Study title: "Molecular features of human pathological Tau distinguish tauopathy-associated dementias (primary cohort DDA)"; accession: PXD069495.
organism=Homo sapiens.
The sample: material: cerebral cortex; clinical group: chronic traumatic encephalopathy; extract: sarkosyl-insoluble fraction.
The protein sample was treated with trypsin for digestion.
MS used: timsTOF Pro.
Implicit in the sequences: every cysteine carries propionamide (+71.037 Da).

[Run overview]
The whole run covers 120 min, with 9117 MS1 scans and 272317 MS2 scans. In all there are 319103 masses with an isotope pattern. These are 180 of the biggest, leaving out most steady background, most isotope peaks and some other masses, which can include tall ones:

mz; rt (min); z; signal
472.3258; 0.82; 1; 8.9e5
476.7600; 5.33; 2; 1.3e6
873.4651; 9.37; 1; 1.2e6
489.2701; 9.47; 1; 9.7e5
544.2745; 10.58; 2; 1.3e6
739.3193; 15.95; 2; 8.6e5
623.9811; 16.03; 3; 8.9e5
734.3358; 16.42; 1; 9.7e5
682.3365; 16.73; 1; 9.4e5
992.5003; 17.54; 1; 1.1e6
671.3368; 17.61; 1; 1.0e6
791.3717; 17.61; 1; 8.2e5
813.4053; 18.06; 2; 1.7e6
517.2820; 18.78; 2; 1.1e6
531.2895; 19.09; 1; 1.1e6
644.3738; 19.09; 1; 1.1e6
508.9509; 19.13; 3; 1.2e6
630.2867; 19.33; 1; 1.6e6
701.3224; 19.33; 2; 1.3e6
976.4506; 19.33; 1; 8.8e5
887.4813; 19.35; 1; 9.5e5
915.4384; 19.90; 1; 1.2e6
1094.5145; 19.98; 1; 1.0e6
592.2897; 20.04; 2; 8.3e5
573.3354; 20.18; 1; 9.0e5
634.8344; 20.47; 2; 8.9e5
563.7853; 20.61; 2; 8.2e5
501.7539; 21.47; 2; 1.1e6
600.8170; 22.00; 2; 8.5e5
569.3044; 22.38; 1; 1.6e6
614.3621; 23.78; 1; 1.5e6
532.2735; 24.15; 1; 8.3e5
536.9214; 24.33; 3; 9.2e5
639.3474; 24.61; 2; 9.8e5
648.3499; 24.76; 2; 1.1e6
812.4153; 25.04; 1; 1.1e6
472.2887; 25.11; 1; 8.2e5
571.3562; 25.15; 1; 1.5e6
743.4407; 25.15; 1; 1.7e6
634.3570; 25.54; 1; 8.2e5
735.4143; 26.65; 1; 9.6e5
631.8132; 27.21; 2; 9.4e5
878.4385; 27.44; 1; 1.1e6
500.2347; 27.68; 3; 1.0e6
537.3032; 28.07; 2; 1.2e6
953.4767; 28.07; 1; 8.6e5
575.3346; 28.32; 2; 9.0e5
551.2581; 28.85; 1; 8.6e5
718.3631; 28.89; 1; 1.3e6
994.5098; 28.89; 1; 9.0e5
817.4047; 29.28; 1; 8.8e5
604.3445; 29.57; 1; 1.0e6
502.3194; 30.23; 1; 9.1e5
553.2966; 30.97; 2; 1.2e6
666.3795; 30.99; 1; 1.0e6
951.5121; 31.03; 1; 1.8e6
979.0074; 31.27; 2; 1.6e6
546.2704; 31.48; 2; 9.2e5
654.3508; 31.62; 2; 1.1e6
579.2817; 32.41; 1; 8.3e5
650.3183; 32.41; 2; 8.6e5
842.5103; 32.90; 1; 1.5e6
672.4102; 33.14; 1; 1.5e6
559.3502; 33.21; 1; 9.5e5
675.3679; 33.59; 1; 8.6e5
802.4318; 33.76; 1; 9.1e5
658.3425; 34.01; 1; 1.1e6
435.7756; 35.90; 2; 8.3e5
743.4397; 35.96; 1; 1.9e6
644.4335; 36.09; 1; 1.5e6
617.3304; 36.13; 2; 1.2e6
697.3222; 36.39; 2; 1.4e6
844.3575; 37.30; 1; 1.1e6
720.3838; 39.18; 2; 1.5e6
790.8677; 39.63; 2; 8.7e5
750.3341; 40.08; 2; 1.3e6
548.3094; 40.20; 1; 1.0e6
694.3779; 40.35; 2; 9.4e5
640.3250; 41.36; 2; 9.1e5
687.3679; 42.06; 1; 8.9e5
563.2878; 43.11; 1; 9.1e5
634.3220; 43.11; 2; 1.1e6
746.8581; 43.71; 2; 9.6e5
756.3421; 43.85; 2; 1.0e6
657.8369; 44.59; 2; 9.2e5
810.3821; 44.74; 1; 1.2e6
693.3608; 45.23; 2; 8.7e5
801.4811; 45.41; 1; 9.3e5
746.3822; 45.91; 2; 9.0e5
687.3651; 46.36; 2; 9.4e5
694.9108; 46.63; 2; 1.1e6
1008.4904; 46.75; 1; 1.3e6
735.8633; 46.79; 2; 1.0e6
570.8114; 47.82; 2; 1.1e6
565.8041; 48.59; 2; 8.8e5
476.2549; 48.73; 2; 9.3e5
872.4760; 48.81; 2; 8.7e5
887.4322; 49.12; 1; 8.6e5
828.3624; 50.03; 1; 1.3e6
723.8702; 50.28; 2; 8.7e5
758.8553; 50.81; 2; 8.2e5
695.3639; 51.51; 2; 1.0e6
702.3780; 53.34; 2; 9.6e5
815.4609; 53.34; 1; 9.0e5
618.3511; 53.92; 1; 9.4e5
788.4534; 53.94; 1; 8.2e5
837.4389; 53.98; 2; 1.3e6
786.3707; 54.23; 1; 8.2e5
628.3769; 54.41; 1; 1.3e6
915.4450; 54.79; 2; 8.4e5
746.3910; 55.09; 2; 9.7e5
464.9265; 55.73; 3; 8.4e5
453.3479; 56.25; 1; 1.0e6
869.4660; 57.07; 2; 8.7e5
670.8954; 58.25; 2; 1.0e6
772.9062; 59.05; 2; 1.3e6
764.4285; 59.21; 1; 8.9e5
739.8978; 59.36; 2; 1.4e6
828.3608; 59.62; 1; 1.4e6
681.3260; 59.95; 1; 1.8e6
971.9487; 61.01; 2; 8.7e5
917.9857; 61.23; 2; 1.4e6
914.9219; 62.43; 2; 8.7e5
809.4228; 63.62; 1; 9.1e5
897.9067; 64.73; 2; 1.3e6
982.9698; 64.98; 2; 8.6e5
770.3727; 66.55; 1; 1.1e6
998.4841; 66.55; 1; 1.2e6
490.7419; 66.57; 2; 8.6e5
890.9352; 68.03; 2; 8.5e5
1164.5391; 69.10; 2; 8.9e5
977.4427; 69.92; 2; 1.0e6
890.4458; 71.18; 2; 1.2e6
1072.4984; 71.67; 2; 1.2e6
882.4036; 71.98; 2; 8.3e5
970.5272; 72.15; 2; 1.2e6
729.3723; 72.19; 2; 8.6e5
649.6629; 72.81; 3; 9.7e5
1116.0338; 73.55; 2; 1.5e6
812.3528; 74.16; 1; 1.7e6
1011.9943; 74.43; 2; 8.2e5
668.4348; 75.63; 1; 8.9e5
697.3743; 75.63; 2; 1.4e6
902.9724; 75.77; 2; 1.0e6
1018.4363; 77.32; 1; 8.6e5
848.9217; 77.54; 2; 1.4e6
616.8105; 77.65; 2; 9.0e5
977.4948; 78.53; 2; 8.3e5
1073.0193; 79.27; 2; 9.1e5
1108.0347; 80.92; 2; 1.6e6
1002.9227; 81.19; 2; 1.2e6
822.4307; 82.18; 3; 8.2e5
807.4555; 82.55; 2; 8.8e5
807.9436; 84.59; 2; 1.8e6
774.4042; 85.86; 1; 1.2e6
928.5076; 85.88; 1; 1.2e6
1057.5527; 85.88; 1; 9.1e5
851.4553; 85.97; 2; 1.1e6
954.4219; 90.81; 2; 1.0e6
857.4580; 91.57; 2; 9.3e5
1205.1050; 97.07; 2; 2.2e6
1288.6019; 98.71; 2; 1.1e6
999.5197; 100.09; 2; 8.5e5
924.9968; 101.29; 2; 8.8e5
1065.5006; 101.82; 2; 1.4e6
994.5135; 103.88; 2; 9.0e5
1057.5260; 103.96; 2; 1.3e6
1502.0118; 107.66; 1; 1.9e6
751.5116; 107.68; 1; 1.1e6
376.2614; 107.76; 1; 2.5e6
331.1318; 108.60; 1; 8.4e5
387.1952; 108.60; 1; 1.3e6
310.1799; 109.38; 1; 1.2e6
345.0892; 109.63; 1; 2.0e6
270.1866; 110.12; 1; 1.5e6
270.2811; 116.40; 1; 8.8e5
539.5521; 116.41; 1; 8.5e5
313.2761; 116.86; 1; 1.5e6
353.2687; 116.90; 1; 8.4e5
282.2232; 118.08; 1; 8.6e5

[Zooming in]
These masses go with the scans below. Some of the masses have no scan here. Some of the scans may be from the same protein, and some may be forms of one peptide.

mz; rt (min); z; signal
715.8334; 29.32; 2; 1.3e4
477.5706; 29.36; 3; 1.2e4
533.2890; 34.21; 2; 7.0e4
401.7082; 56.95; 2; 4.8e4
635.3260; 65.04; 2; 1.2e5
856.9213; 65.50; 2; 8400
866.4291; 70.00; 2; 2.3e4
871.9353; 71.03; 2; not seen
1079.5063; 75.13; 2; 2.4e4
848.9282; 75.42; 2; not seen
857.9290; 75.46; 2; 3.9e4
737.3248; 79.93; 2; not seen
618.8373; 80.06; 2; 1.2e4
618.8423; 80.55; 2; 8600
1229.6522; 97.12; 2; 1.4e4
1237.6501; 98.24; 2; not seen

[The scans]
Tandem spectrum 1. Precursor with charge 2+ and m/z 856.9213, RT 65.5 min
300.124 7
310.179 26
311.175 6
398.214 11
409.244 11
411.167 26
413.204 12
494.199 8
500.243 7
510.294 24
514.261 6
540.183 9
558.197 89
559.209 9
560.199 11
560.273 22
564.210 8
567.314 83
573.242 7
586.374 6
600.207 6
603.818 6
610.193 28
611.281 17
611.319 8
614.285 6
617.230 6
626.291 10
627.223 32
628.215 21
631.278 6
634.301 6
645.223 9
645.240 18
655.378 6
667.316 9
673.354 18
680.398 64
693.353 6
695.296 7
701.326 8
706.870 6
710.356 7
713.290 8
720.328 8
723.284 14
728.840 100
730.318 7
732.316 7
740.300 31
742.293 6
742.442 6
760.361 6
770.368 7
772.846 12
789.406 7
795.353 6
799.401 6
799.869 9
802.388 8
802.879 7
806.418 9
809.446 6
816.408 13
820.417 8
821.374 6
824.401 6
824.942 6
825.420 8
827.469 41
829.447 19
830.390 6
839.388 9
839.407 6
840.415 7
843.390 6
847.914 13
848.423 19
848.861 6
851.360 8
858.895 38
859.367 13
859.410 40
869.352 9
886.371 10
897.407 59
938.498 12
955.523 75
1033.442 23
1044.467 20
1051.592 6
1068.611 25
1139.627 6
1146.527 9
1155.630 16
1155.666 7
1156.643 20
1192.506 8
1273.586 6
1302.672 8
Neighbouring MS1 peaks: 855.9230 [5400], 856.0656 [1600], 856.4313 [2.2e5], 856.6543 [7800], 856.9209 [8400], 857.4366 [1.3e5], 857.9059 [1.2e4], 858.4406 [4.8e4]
Shortlist: {"[-18.0106]-EAGGNM[+15.9949]SIQFLGTVYK": 0.65}
Ions assigned: 310.179 [y2], 409.244 [y3], 510.294 [y4], 567.314 [y5], 680.398 [y6], 827.469 [y7], 955.523 [y8], 1068.611 [y9], 1155.630 [y10], 1302.672 [y11], 411.167 [b5], 558.197 [b6], 645.223 [b7], 886.371 [b9], 1033.442 [b10], 1146.527 [b11], 809.446 [y7-H2O], 938.498 [y8-NH3], 1051.592 [y9-NH3], 494.199 [b6-CH4SO], 540.183 [b6-H2O], 627.223 [b7-H2O], 740.300 [b8-H2O], 869.352 [b9-NH3], 847.914 [precursor-H2O^2], 848.423 [precursor-H2O^2 M+1], 1156.643 [y10 M+1]

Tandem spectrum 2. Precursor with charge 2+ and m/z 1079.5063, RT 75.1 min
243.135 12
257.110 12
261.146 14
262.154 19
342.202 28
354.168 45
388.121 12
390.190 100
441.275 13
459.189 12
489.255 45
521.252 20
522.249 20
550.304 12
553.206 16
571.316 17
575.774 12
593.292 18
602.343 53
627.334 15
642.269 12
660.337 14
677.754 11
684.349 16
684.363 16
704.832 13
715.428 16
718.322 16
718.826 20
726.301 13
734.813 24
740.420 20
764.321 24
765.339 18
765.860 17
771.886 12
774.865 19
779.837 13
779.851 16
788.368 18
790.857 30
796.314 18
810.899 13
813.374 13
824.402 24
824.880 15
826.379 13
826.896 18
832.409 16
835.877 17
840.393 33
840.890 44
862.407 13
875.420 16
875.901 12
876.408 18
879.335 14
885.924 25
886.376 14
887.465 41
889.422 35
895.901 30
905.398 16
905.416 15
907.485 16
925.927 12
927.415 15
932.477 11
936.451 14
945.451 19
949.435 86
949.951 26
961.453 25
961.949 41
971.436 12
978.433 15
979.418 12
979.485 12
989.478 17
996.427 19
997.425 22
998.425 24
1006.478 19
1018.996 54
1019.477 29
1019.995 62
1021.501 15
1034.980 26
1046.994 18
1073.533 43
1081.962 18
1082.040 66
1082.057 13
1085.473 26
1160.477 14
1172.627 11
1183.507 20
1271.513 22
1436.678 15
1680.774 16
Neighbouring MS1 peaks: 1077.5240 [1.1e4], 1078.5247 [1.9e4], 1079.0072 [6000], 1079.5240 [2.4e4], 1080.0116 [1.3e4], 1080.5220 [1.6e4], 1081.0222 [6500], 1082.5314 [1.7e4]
Shortlist: {"SVH[+15.9949]CQAGDTVGEGDLLVELE": 0.35}
Ions assigned: 261.146 [y2], 390.190 [y3], 489.255 [y4], 602.343 [y5], 715.428 [y6], 887.465 [y8], 1073.533 [y10], 1172.627 [y11], 642.269 [b5], 1085.473 [b10], 949.435 [b18^2], 243.135 [y2-H2O], 826.379 [b16-H2O^2], 875.901 [b17-H2O^2], 876.408 [b17-NH3^2], 342.202 [int. DLL], 441.275 [int. DLLV]

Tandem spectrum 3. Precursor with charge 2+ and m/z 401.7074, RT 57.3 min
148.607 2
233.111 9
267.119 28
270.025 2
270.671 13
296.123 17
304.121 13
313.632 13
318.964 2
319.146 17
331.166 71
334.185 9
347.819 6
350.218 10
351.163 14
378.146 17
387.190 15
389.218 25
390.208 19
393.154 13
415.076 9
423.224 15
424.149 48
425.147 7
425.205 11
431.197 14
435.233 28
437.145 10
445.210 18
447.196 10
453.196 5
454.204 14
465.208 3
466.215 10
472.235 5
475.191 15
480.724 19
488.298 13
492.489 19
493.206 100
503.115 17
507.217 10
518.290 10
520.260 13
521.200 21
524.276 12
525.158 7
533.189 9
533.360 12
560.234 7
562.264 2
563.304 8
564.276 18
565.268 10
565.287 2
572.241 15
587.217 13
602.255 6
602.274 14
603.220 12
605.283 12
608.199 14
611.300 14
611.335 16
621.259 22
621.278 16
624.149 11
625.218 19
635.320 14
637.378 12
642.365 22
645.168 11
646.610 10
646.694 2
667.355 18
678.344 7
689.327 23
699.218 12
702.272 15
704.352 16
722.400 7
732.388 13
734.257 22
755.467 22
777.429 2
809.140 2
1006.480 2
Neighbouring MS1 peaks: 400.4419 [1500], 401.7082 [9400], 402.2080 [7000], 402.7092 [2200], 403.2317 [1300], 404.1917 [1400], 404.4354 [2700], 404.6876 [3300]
Shortlist: none found

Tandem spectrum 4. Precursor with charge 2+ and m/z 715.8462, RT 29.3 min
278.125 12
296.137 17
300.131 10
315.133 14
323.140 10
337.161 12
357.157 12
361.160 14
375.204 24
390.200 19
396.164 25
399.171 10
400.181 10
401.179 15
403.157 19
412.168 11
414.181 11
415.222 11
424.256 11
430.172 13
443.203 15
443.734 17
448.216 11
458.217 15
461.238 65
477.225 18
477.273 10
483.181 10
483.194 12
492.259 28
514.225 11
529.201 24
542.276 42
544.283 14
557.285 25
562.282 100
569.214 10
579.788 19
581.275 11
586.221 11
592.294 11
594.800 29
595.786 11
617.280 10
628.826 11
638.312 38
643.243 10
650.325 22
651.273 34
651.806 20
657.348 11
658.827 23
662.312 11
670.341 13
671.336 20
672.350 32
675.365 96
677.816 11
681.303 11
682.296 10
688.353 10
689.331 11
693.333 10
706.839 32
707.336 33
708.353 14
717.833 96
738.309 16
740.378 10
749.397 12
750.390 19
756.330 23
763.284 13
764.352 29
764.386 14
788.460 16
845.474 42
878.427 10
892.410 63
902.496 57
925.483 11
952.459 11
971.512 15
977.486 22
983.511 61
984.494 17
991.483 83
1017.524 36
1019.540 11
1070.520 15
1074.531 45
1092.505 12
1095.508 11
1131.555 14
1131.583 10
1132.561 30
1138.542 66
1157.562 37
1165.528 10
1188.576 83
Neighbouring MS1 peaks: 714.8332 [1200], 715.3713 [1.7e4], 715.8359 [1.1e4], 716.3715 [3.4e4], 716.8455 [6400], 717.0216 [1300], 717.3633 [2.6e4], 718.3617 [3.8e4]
Shortlist: {"CVSSPHFQVAER": 0.90}
Ions assigned: 375.204 [y3], 749.397 [y6], 443.734 [y7^2], 983.511 [y8], 492.259 [y8^2], 1070.520 [y9], 1157.562 [y10], 628.826 [y11^2], 361.160 [b3], 682.296 [b6], 430.172 [b4-H2O], 706.839 [precursor-H2O^2], 707.336 [precursor-NH3^2]

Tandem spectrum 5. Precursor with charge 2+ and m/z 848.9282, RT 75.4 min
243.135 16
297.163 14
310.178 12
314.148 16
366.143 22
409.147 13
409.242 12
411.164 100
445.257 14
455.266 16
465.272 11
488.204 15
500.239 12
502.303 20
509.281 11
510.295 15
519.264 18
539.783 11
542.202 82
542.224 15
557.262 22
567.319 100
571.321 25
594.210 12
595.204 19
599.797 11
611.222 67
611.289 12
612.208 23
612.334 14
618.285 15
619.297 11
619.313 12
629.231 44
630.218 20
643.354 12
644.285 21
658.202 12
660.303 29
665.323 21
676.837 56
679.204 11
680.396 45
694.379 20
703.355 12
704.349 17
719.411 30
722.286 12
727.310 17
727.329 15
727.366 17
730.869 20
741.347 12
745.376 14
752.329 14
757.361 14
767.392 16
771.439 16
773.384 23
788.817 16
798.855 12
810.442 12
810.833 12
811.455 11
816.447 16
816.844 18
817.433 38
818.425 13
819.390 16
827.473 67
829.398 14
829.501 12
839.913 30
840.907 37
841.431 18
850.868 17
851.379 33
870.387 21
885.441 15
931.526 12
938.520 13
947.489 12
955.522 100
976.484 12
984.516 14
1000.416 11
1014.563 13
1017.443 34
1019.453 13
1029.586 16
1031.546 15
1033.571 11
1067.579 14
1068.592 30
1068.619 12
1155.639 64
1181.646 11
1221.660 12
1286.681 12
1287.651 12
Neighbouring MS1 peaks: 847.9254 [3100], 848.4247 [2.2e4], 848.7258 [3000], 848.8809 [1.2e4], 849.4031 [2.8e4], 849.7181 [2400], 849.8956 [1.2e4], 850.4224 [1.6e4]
Shortlist: {"[-18.0106]-EAGGNMSIQFLGTVYK": 0.75}
Ions assigned: 310.178 [y2], 409.242 [y3], 510.295 [y4], 567.319 [y5], 680.396 [y6], 827.473 [y7], 955.522 [y8], 1068.619 [y9], 1155.639 [y10], 1286.681 [y11], 411.164 [b5], 542.202 [b6], 629.231 [b7], 870.387 [b9], 1017.443 [b10], 810.442 [y7-NH3], 611.222 [b7-H2O], 612.208 [b7-NH3], 1000.416 [b10-NH3], 839.913 [precursor-H2O^2], 502.303 [int. IQFL]

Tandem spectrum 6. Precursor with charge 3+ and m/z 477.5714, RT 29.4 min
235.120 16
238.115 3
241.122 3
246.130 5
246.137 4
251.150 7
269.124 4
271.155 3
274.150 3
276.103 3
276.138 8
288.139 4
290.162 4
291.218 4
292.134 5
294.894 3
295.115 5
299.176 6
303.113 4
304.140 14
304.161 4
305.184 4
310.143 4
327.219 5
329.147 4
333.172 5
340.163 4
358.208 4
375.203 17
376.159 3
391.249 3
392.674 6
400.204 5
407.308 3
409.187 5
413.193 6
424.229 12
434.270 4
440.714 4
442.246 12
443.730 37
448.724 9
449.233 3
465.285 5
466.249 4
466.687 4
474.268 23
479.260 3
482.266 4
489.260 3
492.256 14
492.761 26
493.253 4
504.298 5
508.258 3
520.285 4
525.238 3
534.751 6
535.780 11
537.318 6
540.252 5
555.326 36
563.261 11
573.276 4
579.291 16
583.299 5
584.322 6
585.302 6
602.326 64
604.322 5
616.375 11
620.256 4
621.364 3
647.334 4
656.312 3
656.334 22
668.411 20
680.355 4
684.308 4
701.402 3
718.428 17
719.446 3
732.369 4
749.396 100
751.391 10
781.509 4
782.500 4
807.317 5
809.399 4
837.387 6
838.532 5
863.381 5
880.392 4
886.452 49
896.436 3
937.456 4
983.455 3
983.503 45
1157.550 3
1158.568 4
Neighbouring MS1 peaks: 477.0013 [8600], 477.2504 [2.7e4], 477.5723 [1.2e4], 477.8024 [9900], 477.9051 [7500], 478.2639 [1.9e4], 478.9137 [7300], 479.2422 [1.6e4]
Same neutral mass as scan 4, in a different charge state and at about the same time. Recurring here: scan 4's y3, y6, y7^2, y8 and y8^2.
Shortlist: {"CVSSPHFQVAER": 0.99}
Ions assigned: 304.161 [y2], 375.203 [y3], 474.268 [y4], 602.326 [y5], 749.396 [y6], 886.452 [y7], 443.730 [y7^2], 983.503 [y8], 492.256 [y8^2], 535.780 [y9^2], 579.291 [y10^2], 584.322 [y5-H2O], 585.302 [y5-NH3], 732.369 [y6-NH3], 246.130 [a2], 235.120 [int. PH], 413.193 [int. HFQ], 680.355 [int. PHFQVA]

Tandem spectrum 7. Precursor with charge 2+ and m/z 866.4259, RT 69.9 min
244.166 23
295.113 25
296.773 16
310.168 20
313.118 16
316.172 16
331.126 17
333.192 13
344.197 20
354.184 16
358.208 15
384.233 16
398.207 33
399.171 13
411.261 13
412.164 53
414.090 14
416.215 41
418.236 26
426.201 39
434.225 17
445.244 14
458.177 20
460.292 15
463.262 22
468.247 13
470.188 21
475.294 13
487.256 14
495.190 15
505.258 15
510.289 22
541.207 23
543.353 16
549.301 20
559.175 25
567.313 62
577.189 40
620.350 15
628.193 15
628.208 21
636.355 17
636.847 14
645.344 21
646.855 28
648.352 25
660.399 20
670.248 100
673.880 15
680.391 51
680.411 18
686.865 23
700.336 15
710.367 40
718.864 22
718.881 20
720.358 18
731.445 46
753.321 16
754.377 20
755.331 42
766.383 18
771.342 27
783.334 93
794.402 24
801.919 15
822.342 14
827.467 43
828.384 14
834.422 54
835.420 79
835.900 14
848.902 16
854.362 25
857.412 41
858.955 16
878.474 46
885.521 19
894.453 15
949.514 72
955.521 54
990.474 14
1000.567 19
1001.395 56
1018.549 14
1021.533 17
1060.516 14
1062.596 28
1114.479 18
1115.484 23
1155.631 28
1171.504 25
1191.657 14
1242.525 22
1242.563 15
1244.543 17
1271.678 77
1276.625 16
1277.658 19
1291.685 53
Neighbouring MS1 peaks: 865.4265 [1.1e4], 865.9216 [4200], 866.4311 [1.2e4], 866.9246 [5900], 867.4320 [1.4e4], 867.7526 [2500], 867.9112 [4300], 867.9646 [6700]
Shortlist: {"EAGGN[+0.9840]M[+15.9949]SIQFLGTVYK": 0.60, "EAGGNM[+15.9949]SIQFLGTVYK at M+1": 0.25}
Either deamidation, or the instrument picked a heavier isotope.
Ions assigned, taking the likeliest candidate: 510.289 [y4], 567.313 [y5], 680.391 [y6], 827.467 [y7], 955.521 [y8], 1155.631 [y10], 766.383 [y14^2], 577.189 [b6], 549.301 [y5-H2O], 700.336 [y12-H2O^2], 559.175 [b6-H2O], 857.412 [precursor-H2O^2]

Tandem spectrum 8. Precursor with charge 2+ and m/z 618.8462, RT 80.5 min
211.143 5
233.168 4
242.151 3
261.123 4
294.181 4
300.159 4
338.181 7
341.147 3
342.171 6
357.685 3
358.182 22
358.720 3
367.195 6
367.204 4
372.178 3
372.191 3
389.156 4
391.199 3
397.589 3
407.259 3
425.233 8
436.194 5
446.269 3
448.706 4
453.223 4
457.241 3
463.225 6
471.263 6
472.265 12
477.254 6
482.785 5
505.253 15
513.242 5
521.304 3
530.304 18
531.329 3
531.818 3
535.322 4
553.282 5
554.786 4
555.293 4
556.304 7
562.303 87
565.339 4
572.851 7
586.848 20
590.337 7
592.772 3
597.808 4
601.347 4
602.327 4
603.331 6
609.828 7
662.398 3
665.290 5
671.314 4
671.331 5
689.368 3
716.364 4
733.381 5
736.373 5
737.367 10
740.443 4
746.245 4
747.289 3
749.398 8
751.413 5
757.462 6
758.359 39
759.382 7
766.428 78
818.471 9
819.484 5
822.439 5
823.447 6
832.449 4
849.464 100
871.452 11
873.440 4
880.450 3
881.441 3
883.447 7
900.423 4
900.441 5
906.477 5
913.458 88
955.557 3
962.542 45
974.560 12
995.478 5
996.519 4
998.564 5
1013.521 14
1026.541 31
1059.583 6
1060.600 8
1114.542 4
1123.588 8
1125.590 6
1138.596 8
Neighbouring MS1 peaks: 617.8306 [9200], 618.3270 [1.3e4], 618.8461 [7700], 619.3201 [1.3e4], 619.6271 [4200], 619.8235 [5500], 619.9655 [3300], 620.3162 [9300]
Shortlist: {"LPIM[+15.9949]FPALYR": 0.99}
Ions assigned: 338.181 [y2], 766.428 [y6], 913.458 [y7], 457.241 [y7^2], 1026.541 [y8], 1123.588 [y9], 562.303 [y9^2], 211.143 [b2], 471.263 [b4], 602.327 [y5-NH3], 749.398 [y6-NH3], 849.464 [y7-CH4SO], 425.233 [y7-CH4SO^2], 962.542 [y8-CH4SO], 505.253 [y8-NH3^2], 530.304 [y9-CH4SO^2], 998.564 [b9-CH4SO], 586.848 [precursor-CH4SO^2], 609.828 [precursor-H2O^2], 358.182 [int. PIM[+15.9949]]

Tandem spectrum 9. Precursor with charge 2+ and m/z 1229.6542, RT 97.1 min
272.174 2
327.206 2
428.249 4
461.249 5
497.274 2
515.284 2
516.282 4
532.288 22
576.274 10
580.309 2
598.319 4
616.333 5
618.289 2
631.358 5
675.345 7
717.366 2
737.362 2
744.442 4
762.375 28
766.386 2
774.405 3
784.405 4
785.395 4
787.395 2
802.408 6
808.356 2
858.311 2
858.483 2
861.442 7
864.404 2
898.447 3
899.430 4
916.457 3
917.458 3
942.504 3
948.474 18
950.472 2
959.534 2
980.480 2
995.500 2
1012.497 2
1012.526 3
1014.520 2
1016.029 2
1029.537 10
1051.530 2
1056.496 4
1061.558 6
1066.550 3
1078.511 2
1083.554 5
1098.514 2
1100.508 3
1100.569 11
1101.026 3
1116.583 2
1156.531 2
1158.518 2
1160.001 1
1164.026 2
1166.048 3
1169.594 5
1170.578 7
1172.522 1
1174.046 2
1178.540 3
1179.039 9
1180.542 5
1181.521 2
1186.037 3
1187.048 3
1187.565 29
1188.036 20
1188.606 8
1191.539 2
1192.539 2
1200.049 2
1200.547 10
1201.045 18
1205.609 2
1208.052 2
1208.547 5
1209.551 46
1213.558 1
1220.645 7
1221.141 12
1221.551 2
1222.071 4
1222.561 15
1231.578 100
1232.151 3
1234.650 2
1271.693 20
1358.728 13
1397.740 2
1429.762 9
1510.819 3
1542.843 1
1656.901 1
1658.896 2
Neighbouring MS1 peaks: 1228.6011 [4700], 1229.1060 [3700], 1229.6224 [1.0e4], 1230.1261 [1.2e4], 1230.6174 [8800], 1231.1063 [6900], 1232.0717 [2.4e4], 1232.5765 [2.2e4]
Shortlist: {"LNVTSTWNLASPLLSVSVDGTQR": 0.99}
Ions assigned: 461.249 [y4], 576.274 [y5], 675.345 [y6], 762.375 [y7], 861.442 [y8], 948.474 [y9], 1061.558 [y10], 1271.693 [y12], 1358.728 [y13], 1429.762 [y14], 1542.843 [y15], 1656.901 [y16], 1016.029 [y19^2], 1066.550 [y20^2], 327.206 [b3], 428.249 [b4], 515.284 [b5], 616.333 [b6], 802.408 [b7], 916.457 [b8], 1029.537 [b9], 1100.569 [b10], 1397.740 [b13], 1510.819 [b14], 497.274 [b5-H2O], 598.319 [b6-H2O], 784.405 [b7-H2O], 898.447 [b8-H2O], 899.430 [b8-NH3], 1012.497 [b9-NH3], 1083.554 [b10-NH3], 1169.594 [b11-H2O], 1170.578 [b11-NH3], 1220.645 [precursor-H2O^2], 1221.141 [precursor-NH3^2], 917.458 [b8 M+1]

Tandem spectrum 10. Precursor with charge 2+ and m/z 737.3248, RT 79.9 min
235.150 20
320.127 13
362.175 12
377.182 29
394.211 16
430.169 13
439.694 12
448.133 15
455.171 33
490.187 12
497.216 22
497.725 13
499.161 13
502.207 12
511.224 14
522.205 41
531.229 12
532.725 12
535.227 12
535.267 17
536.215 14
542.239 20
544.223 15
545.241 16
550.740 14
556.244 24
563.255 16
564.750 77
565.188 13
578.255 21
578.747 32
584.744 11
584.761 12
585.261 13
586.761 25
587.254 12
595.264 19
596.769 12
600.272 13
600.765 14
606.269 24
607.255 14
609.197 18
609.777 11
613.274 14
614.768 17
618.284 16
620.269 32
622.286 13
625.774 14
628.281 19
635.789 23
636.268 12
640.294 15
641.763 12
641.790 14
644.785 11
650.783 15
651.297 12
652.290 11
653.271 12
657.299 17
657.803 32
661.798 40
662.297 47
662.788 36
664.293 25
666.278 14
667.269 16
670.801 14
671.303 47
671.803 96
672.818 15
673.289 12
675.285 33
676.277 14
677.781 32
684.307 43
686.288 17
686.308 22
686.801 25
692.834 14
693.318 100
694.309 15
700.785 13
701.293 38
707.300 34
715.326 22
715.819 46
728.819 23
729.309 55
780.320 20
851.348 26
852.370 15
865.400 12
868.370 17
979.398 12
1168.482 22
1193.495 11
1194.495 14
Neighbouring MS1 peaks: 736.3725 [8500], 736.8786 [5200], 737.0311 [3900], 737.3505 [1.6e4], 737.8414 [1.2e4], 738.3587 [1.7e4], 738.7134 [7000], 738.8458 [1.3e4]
Shortlist: no peptide assigned

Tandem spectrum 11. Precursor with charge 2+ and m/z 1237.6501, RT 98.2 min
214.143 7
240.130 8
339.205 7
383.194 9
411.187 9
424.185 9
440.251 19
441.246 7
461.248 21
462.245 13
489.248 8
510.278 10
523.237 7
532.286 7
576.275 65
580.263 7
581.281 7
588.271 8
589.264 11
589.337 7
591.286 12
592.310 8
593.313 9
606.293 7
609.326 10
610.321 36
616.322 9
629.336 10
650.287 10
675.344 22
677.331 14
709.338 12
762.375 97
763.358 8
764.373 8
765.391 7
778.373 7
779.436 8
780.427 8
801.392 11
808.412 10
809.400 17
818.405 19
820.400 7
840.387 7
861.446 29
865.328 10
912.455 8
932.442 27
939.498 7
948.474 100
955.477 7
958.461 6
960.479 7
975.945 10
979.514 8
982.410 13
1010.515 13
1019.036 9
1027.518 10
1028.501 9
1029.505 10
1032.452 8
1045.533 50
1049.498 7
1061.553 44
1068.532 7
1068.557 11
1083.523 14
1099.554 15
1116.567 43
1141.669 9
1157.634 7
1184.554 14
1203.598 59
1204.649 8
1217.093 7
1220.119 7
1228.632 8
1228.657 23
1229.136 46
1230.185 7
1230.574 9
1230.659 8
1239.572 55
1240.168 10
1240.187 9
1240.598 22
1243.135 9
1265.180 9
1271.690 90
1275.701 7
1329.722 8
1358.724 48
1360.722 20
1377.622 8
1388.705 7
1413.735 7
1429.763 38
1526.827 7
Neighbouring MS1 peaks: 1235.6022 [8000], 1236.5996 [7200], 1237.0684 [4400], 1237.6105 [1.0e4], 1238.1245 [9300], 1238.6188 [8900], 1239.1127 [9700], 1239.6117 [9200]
Compared with scan 9, the neutral mass is about 15.99 Da heavier. Recurring here: scan 9's y6, y7, y8, y9, y10, y12, y13 and y14. Moved by the same mass: scan 9's b7 to 818.405, b8 to 932.442, b9 to 1045.533, b10 to 1116.567, b13 to 1413.735.
Shortlist: {"LNVTSTW[+15.9949]NLASPLLSVSVDGTQR": 0.85}
Ions assigned: 461.248 [y4], 576.275 [y5], 675.344 [y6], 762.375 [y7], 861.446 [y8], 948.474 [y9], 1061.553 [y10], 1271.690 [y12], 1358.724 [y13], 1429.763 [y14], 616.322 [b6], 818.405 [b7], 932.442 [b8], 1045.533 [b9], 1116.567 [b10], 1203.598 [b11], 1413.735 [b13], 1526.827 [b14], 1027.518 [b9-H2O], 1028.501 [b9-NH3], 1099.554 [b10-NH3], 1228.632 [precursor-H2O^2], 1229.136 [precursor-NH3^2], 1029.505 [b9-NH3 M+1]

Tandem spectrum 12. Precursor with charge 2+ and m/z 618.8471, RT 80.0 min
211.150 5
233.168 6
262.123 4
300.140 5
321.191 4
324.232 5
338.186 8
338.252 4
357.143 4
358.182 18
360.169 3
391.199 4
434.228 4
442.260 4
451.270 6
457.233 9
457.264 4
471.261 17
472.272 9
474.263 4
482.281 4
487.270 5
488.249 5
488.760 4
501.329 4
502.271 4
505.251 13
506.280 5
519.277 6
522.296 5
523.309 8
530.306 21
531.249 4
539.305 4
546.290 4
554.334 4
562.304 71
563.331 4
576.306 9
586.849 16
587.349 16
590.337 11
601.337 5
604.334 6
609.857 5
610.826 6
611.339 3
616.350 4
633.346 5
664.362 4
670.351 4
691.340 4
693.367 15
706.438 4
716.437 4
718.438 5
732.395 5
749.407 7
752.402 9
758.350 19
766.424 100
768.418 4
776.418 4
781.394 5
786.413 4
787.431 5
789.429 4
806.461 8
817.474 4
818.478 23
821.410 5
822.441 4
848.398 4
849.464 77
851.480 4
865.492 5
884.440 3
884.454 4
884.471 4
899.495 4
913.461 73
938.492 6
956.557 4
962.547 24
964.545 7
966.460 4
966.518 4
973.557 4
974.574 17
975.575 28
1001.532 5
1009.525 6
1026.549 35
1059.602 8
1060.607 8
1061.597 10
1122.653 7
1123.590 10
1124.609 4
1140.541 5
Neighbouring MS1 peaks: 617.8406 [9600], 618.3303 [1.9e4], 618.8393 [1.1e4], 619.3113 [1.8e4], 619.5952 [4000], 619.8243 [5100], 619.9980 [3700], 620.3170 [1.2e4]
Same precursor as scan 8 and at about the same time. Recurring here: scan 8's b4, y2, y6, y7, y7^2, y8, y9 and y9^2.
Shortlist: {"LPIM[+15.9949]FPALYR": 0.99}
Ions assigned: 338.186 [y2], 451.270 [y3], 522.296 [y4], 766.424 [y6], 913.461 [y7], 457.233 [y7^2], 1026.549 [y8], 1123.590 [y9], 562.304 [y9^2], 324.232 [b3], 471.261 [b4], 786.413 [b7], 899.495 [b8], 749.407 [y6-NH3], 849.464 [y7-CH4SO], 962.547 [y8-CH4SO], 1009.525 [y8-NH3], 1059.602 [y9-CH4SO], 530.306 [y9-CH4SO^2], 554.334 [b5-CH4SO], 768.418 [b7-H2O], 358.182 [int. PIM[+15.9949]], 505.251 [int. PIM[+15.9949]F], 1060.607 [y9-CH4SO M+1]

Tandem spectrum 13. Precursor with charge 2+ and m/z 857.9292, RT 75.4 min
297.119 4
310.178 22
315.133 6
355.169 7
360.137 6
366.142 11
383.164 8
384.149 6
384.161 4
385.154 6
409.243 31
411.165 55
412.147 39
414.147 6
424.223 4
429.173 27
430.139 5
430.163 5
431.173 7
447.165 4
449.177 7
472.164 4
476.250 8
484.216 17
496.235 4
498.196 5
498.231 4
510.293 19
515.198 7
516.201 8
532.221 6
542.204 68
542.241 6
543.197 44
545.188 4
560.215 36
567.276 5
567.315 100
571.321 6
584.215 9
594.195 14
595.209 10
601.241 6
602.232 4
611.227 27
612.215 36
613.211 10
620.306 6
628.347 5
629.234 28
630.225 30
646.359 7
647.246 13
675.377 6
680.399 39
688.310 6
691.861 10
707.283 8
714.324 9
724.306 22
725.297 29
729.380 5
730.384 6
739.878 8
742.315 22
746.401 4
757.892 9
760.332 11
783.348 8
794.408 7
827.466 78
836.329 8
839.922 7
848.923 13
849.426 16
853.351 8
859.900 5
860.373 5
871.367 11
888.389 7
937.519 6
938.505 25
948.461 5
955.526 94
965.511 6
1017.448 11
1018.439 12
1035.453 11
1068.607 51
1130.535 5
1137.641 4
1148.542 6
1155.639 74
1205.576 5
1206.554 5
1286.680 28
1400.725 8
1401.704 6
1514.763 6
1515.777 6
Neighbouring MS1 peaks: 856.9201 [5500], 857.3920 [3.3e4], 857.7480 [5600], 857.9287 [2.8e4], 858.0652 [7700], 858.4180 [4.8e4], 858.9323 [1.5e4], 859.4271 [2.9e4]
Shortlist: {"EAGGNMSIQFLGTVYK": 0.99}
Ions assigned: 310.178 [y2], 409.243 [y3], 510.293 [y4], 567.315 [y5], 680.399 [y6], 827.466 [y7], 955.526 [y8], 1068.607 [y9], 1155.639 [y10], 1286.680 [y11], 1400.725 [y12], 729.380 [y13^2], 1514.763 [y14], 757.892 [y14^2], 315.133 [b4], 429.173 [b5], 560.215 [b6], 647.246 [b7], 760.332 [b8], 888.389 [b9], 1035.453 [b10], 1148.542 [b11], 1205.576 [b12], 937.519 [y8-H2O], 938.505 [y8-NH3], 1137.641 [y10-H2O], 691.861 [y12-H2O^2], 297.119 [b4-H2O], 411.165 [b5-H2O], 412.147 [b5-NH3], 542.204 [b6-H2O], 629.234 [b7-H2O], 630.225 [b7-NH3], 742.315 [b8-H2O], 871.367 [b9-NH3], 1017.448 [b10-H2O], 1018.439 [b10-NH3], 1130.535 [b11-H2O], 532.221 [a6], 848.923 [precursor-H2O^2], 849.426 [precursor-NH3^2], 360.137 [int. GGNM], 476.250 [int. SIQF], 1515.777 [y14 M+1]

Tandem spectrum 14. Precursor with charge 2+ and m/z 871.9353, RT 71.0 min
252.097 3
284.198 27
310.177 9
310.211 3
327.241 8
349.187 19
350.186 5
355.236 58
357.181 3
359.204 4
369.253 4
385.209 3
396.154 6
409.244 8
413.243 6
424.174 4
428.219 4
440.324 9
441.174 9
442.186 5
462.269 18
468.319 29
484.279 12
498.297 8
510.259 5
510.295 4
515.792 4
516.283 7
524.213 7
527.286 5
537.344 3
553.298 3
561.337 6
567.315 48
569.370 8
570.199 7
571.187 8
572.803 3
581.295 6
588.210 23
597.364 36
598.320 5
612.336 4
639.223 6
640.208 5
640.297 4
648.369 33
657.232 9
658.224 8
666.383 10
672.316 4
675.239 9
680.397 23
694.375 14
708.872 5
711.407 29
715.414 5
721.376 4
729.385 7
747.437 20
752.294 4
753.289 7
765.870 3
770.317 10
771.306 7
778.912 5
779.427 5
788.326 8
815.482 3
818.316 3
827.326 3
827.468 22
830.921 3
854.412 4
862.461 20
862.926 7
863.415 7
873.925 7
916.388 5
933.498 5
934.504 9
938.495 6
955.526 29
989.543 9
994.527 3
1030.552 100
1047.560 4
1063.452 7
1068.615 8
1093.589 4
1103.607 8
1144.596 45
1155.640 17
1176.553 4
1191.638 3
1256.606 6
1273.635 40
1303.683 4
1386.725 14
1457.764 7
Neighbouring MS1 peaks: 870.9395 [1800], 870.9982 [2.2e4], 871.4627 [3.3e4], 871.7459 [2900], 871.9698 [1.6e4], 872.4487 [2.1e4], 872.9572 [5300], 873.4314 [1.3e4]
Relative to scan 13, this peptide measures about 28.01 Da heavier. The peaks in common include that scan's y4, y5, y6, y7, y8, y9, y10 and y13^2. Shifted by that mass: that scan's b8 to 788.326, b9 to 916.388, b10 to 1063.452, b11 to 1176.553.
Shortlist: {"[+27.9949]-EAGGNMSIQFLGTVYK": 0.80}
Ions assigned: 310.177 [y2], 409.244 [y3], 510.295 [y4], 567.315 [y5], 680.397 [y6], 827.468 [y7], 955.526 [y8], 1068.615 [y9], 1155.640 [y10], 1457.764 [y13], 729.385 [y13^2], 588.210 [b6], 675.239 [b7], 788.326 [b8], 916.388 [b9], 1063.452 [b10], 1176.553 [b11], 938.495 [y8-NH3], 570.199 [b6-H2O], 571.187 [b6-NH3], 657.232 [b7-H2O], 658.224 [b7-NH3], 770.317 [b8-H2O], 771.306 [b8-NH3], 862.926 [precursor-H2O^2], 863.415 [precursor-NH3^2]

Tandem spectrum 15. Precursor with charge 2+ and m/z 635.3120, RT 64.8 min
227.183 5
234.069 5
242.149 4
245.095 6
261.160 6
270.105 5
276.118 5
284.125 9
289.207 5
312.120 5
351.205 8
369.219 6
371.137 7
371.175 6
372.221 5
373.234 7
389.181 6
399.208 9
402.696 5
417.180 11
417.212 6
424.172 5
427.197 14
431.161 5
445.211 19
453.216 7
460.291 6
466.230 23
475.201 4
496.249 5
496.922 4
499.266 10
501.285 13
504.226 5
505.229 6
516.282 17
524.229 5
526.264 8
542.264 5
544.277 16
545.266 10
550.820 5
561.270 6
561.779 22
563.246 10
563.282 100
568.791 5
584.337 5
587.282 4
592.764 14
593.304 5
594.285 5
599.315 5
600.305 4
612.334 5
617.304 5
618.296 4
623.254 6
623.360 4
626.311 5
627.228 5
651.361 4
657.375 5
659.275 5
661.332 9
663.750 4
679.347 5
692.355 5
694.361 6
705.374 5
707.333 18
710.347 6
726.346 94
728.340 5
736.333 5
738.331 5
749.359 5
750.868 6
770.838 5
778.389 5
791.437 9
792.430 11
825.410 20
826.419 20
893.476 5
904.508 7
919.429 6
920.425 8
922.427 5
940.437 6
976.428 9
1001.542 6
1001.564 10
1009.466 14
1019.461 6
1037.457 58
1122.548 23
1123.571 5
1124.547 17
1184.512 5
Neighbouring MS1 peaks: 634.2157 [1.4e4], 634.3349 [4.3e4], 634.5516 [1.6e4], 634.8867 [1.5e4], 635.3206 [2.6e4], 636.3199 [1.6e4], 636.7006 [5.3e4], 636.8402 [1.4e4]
Shortlist: {"FLS[-18.0106]DVYPDGFK": 0.50, "FLSD[-18.0106]VYPDGFK": 0.35}
The peaks do not settle the modification site.
Ions assigned, taking the likeliest candidate: 351.205 [y3], 466.230 [y4], 563.282 [y5], 726.346 [y6], 825.410 [y7], 940.437 [y8], 1009.466 [y9], 505.229 [y9^2], 1122.548 [y10], 561.779 [y10^2], 261.160 [b2], 445.211 [b4], 544.277 [b5], 707.333 [b6], 919.429 [b8], 976.428 [b9], 545.266 [y5-H2O], 922.427 [y8-H2O], 427.197 [b4-H2O], 526.264 [b5-H2O], 417.212 [a4], 516.282 [a5], 679.347 [a6], 626.311 [precursor-H2O^2], 284.125 [int. S[-18.0106]DV], 417.180 [int. PDGF], 826.419 [y7 M+1]

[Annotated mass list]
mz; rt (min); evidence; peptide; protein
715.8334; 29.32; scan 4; CVSSPHFQVAER; PPP2R5D (or a close relative)
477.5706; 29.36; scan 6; CVSSPHFQVAER; PPP2R5D (or a close relative)
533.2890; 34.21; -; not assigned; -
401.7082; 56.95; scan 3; not assigned; -
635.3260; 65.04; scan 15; FLS[-18.0106]DVYPDGFK (site uncertain); PCCA
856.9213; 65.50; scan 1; [-18.0106]-EAGGNM[+15.9949]SIQFLGTVYK (uncertain); PCCA, if the peptide is right
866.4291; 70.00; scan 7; EAGGN[+0.9840]M[+15.9949]SIQFLGTVYK (uncertain); PCCA, if the peptide is right
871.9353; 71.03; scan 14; [+27.9949]-EAGGNMSIQFLGTVYK (uncertain); PCCA, if the peptide is right
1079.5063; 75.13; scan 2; SVH[+15.9949]CQAGDTVGEGDLLVELE (only a guess); PCCA, if the peptide is right
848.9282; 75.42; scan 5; [-18.0106]-EAGGNMSIQFLGTVYK (uncertain); PCCA, if the peptide is right
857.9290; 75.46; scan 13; EAGGNMSIQFLGTVYK; PCCA
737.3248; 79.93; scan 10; not assigned; -
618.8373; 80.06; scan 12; LPIM[+15.9949]FPALYR; PPP2R5D
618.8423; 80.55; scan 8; LPIM[+15.9949]FPALYR; PPP2R5D
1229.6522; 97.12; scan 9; LNVTSTWNLASPLLSVSVDGTQR; PCCA
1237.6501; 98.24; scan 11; LNVTSTW[+15.9949]NLASPLLSVSVDGTQR; PCCA

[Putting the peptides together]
- Scans 4, 6, 8 and 12: 2 peptides of Serine/threonine-protein phosphatase 2A 56 kDa regulatory subunit delta isoform (PPP2R5D, Q14738). These scans cover residues 410-421 and 443-452 of its 602 residues. 1 of the peptides could also come from a close relative.
- Scans 9, 11, 13 and 15: 3 peptides of Propionyl-CoA carboxylase alpha chain, mitochondrial (PCCA, P05165). These scans cover residues 503-513, 590-612 and 620-635 of its 728 residues. Scans 1, 2, 5, 7 and 14 may belong here too.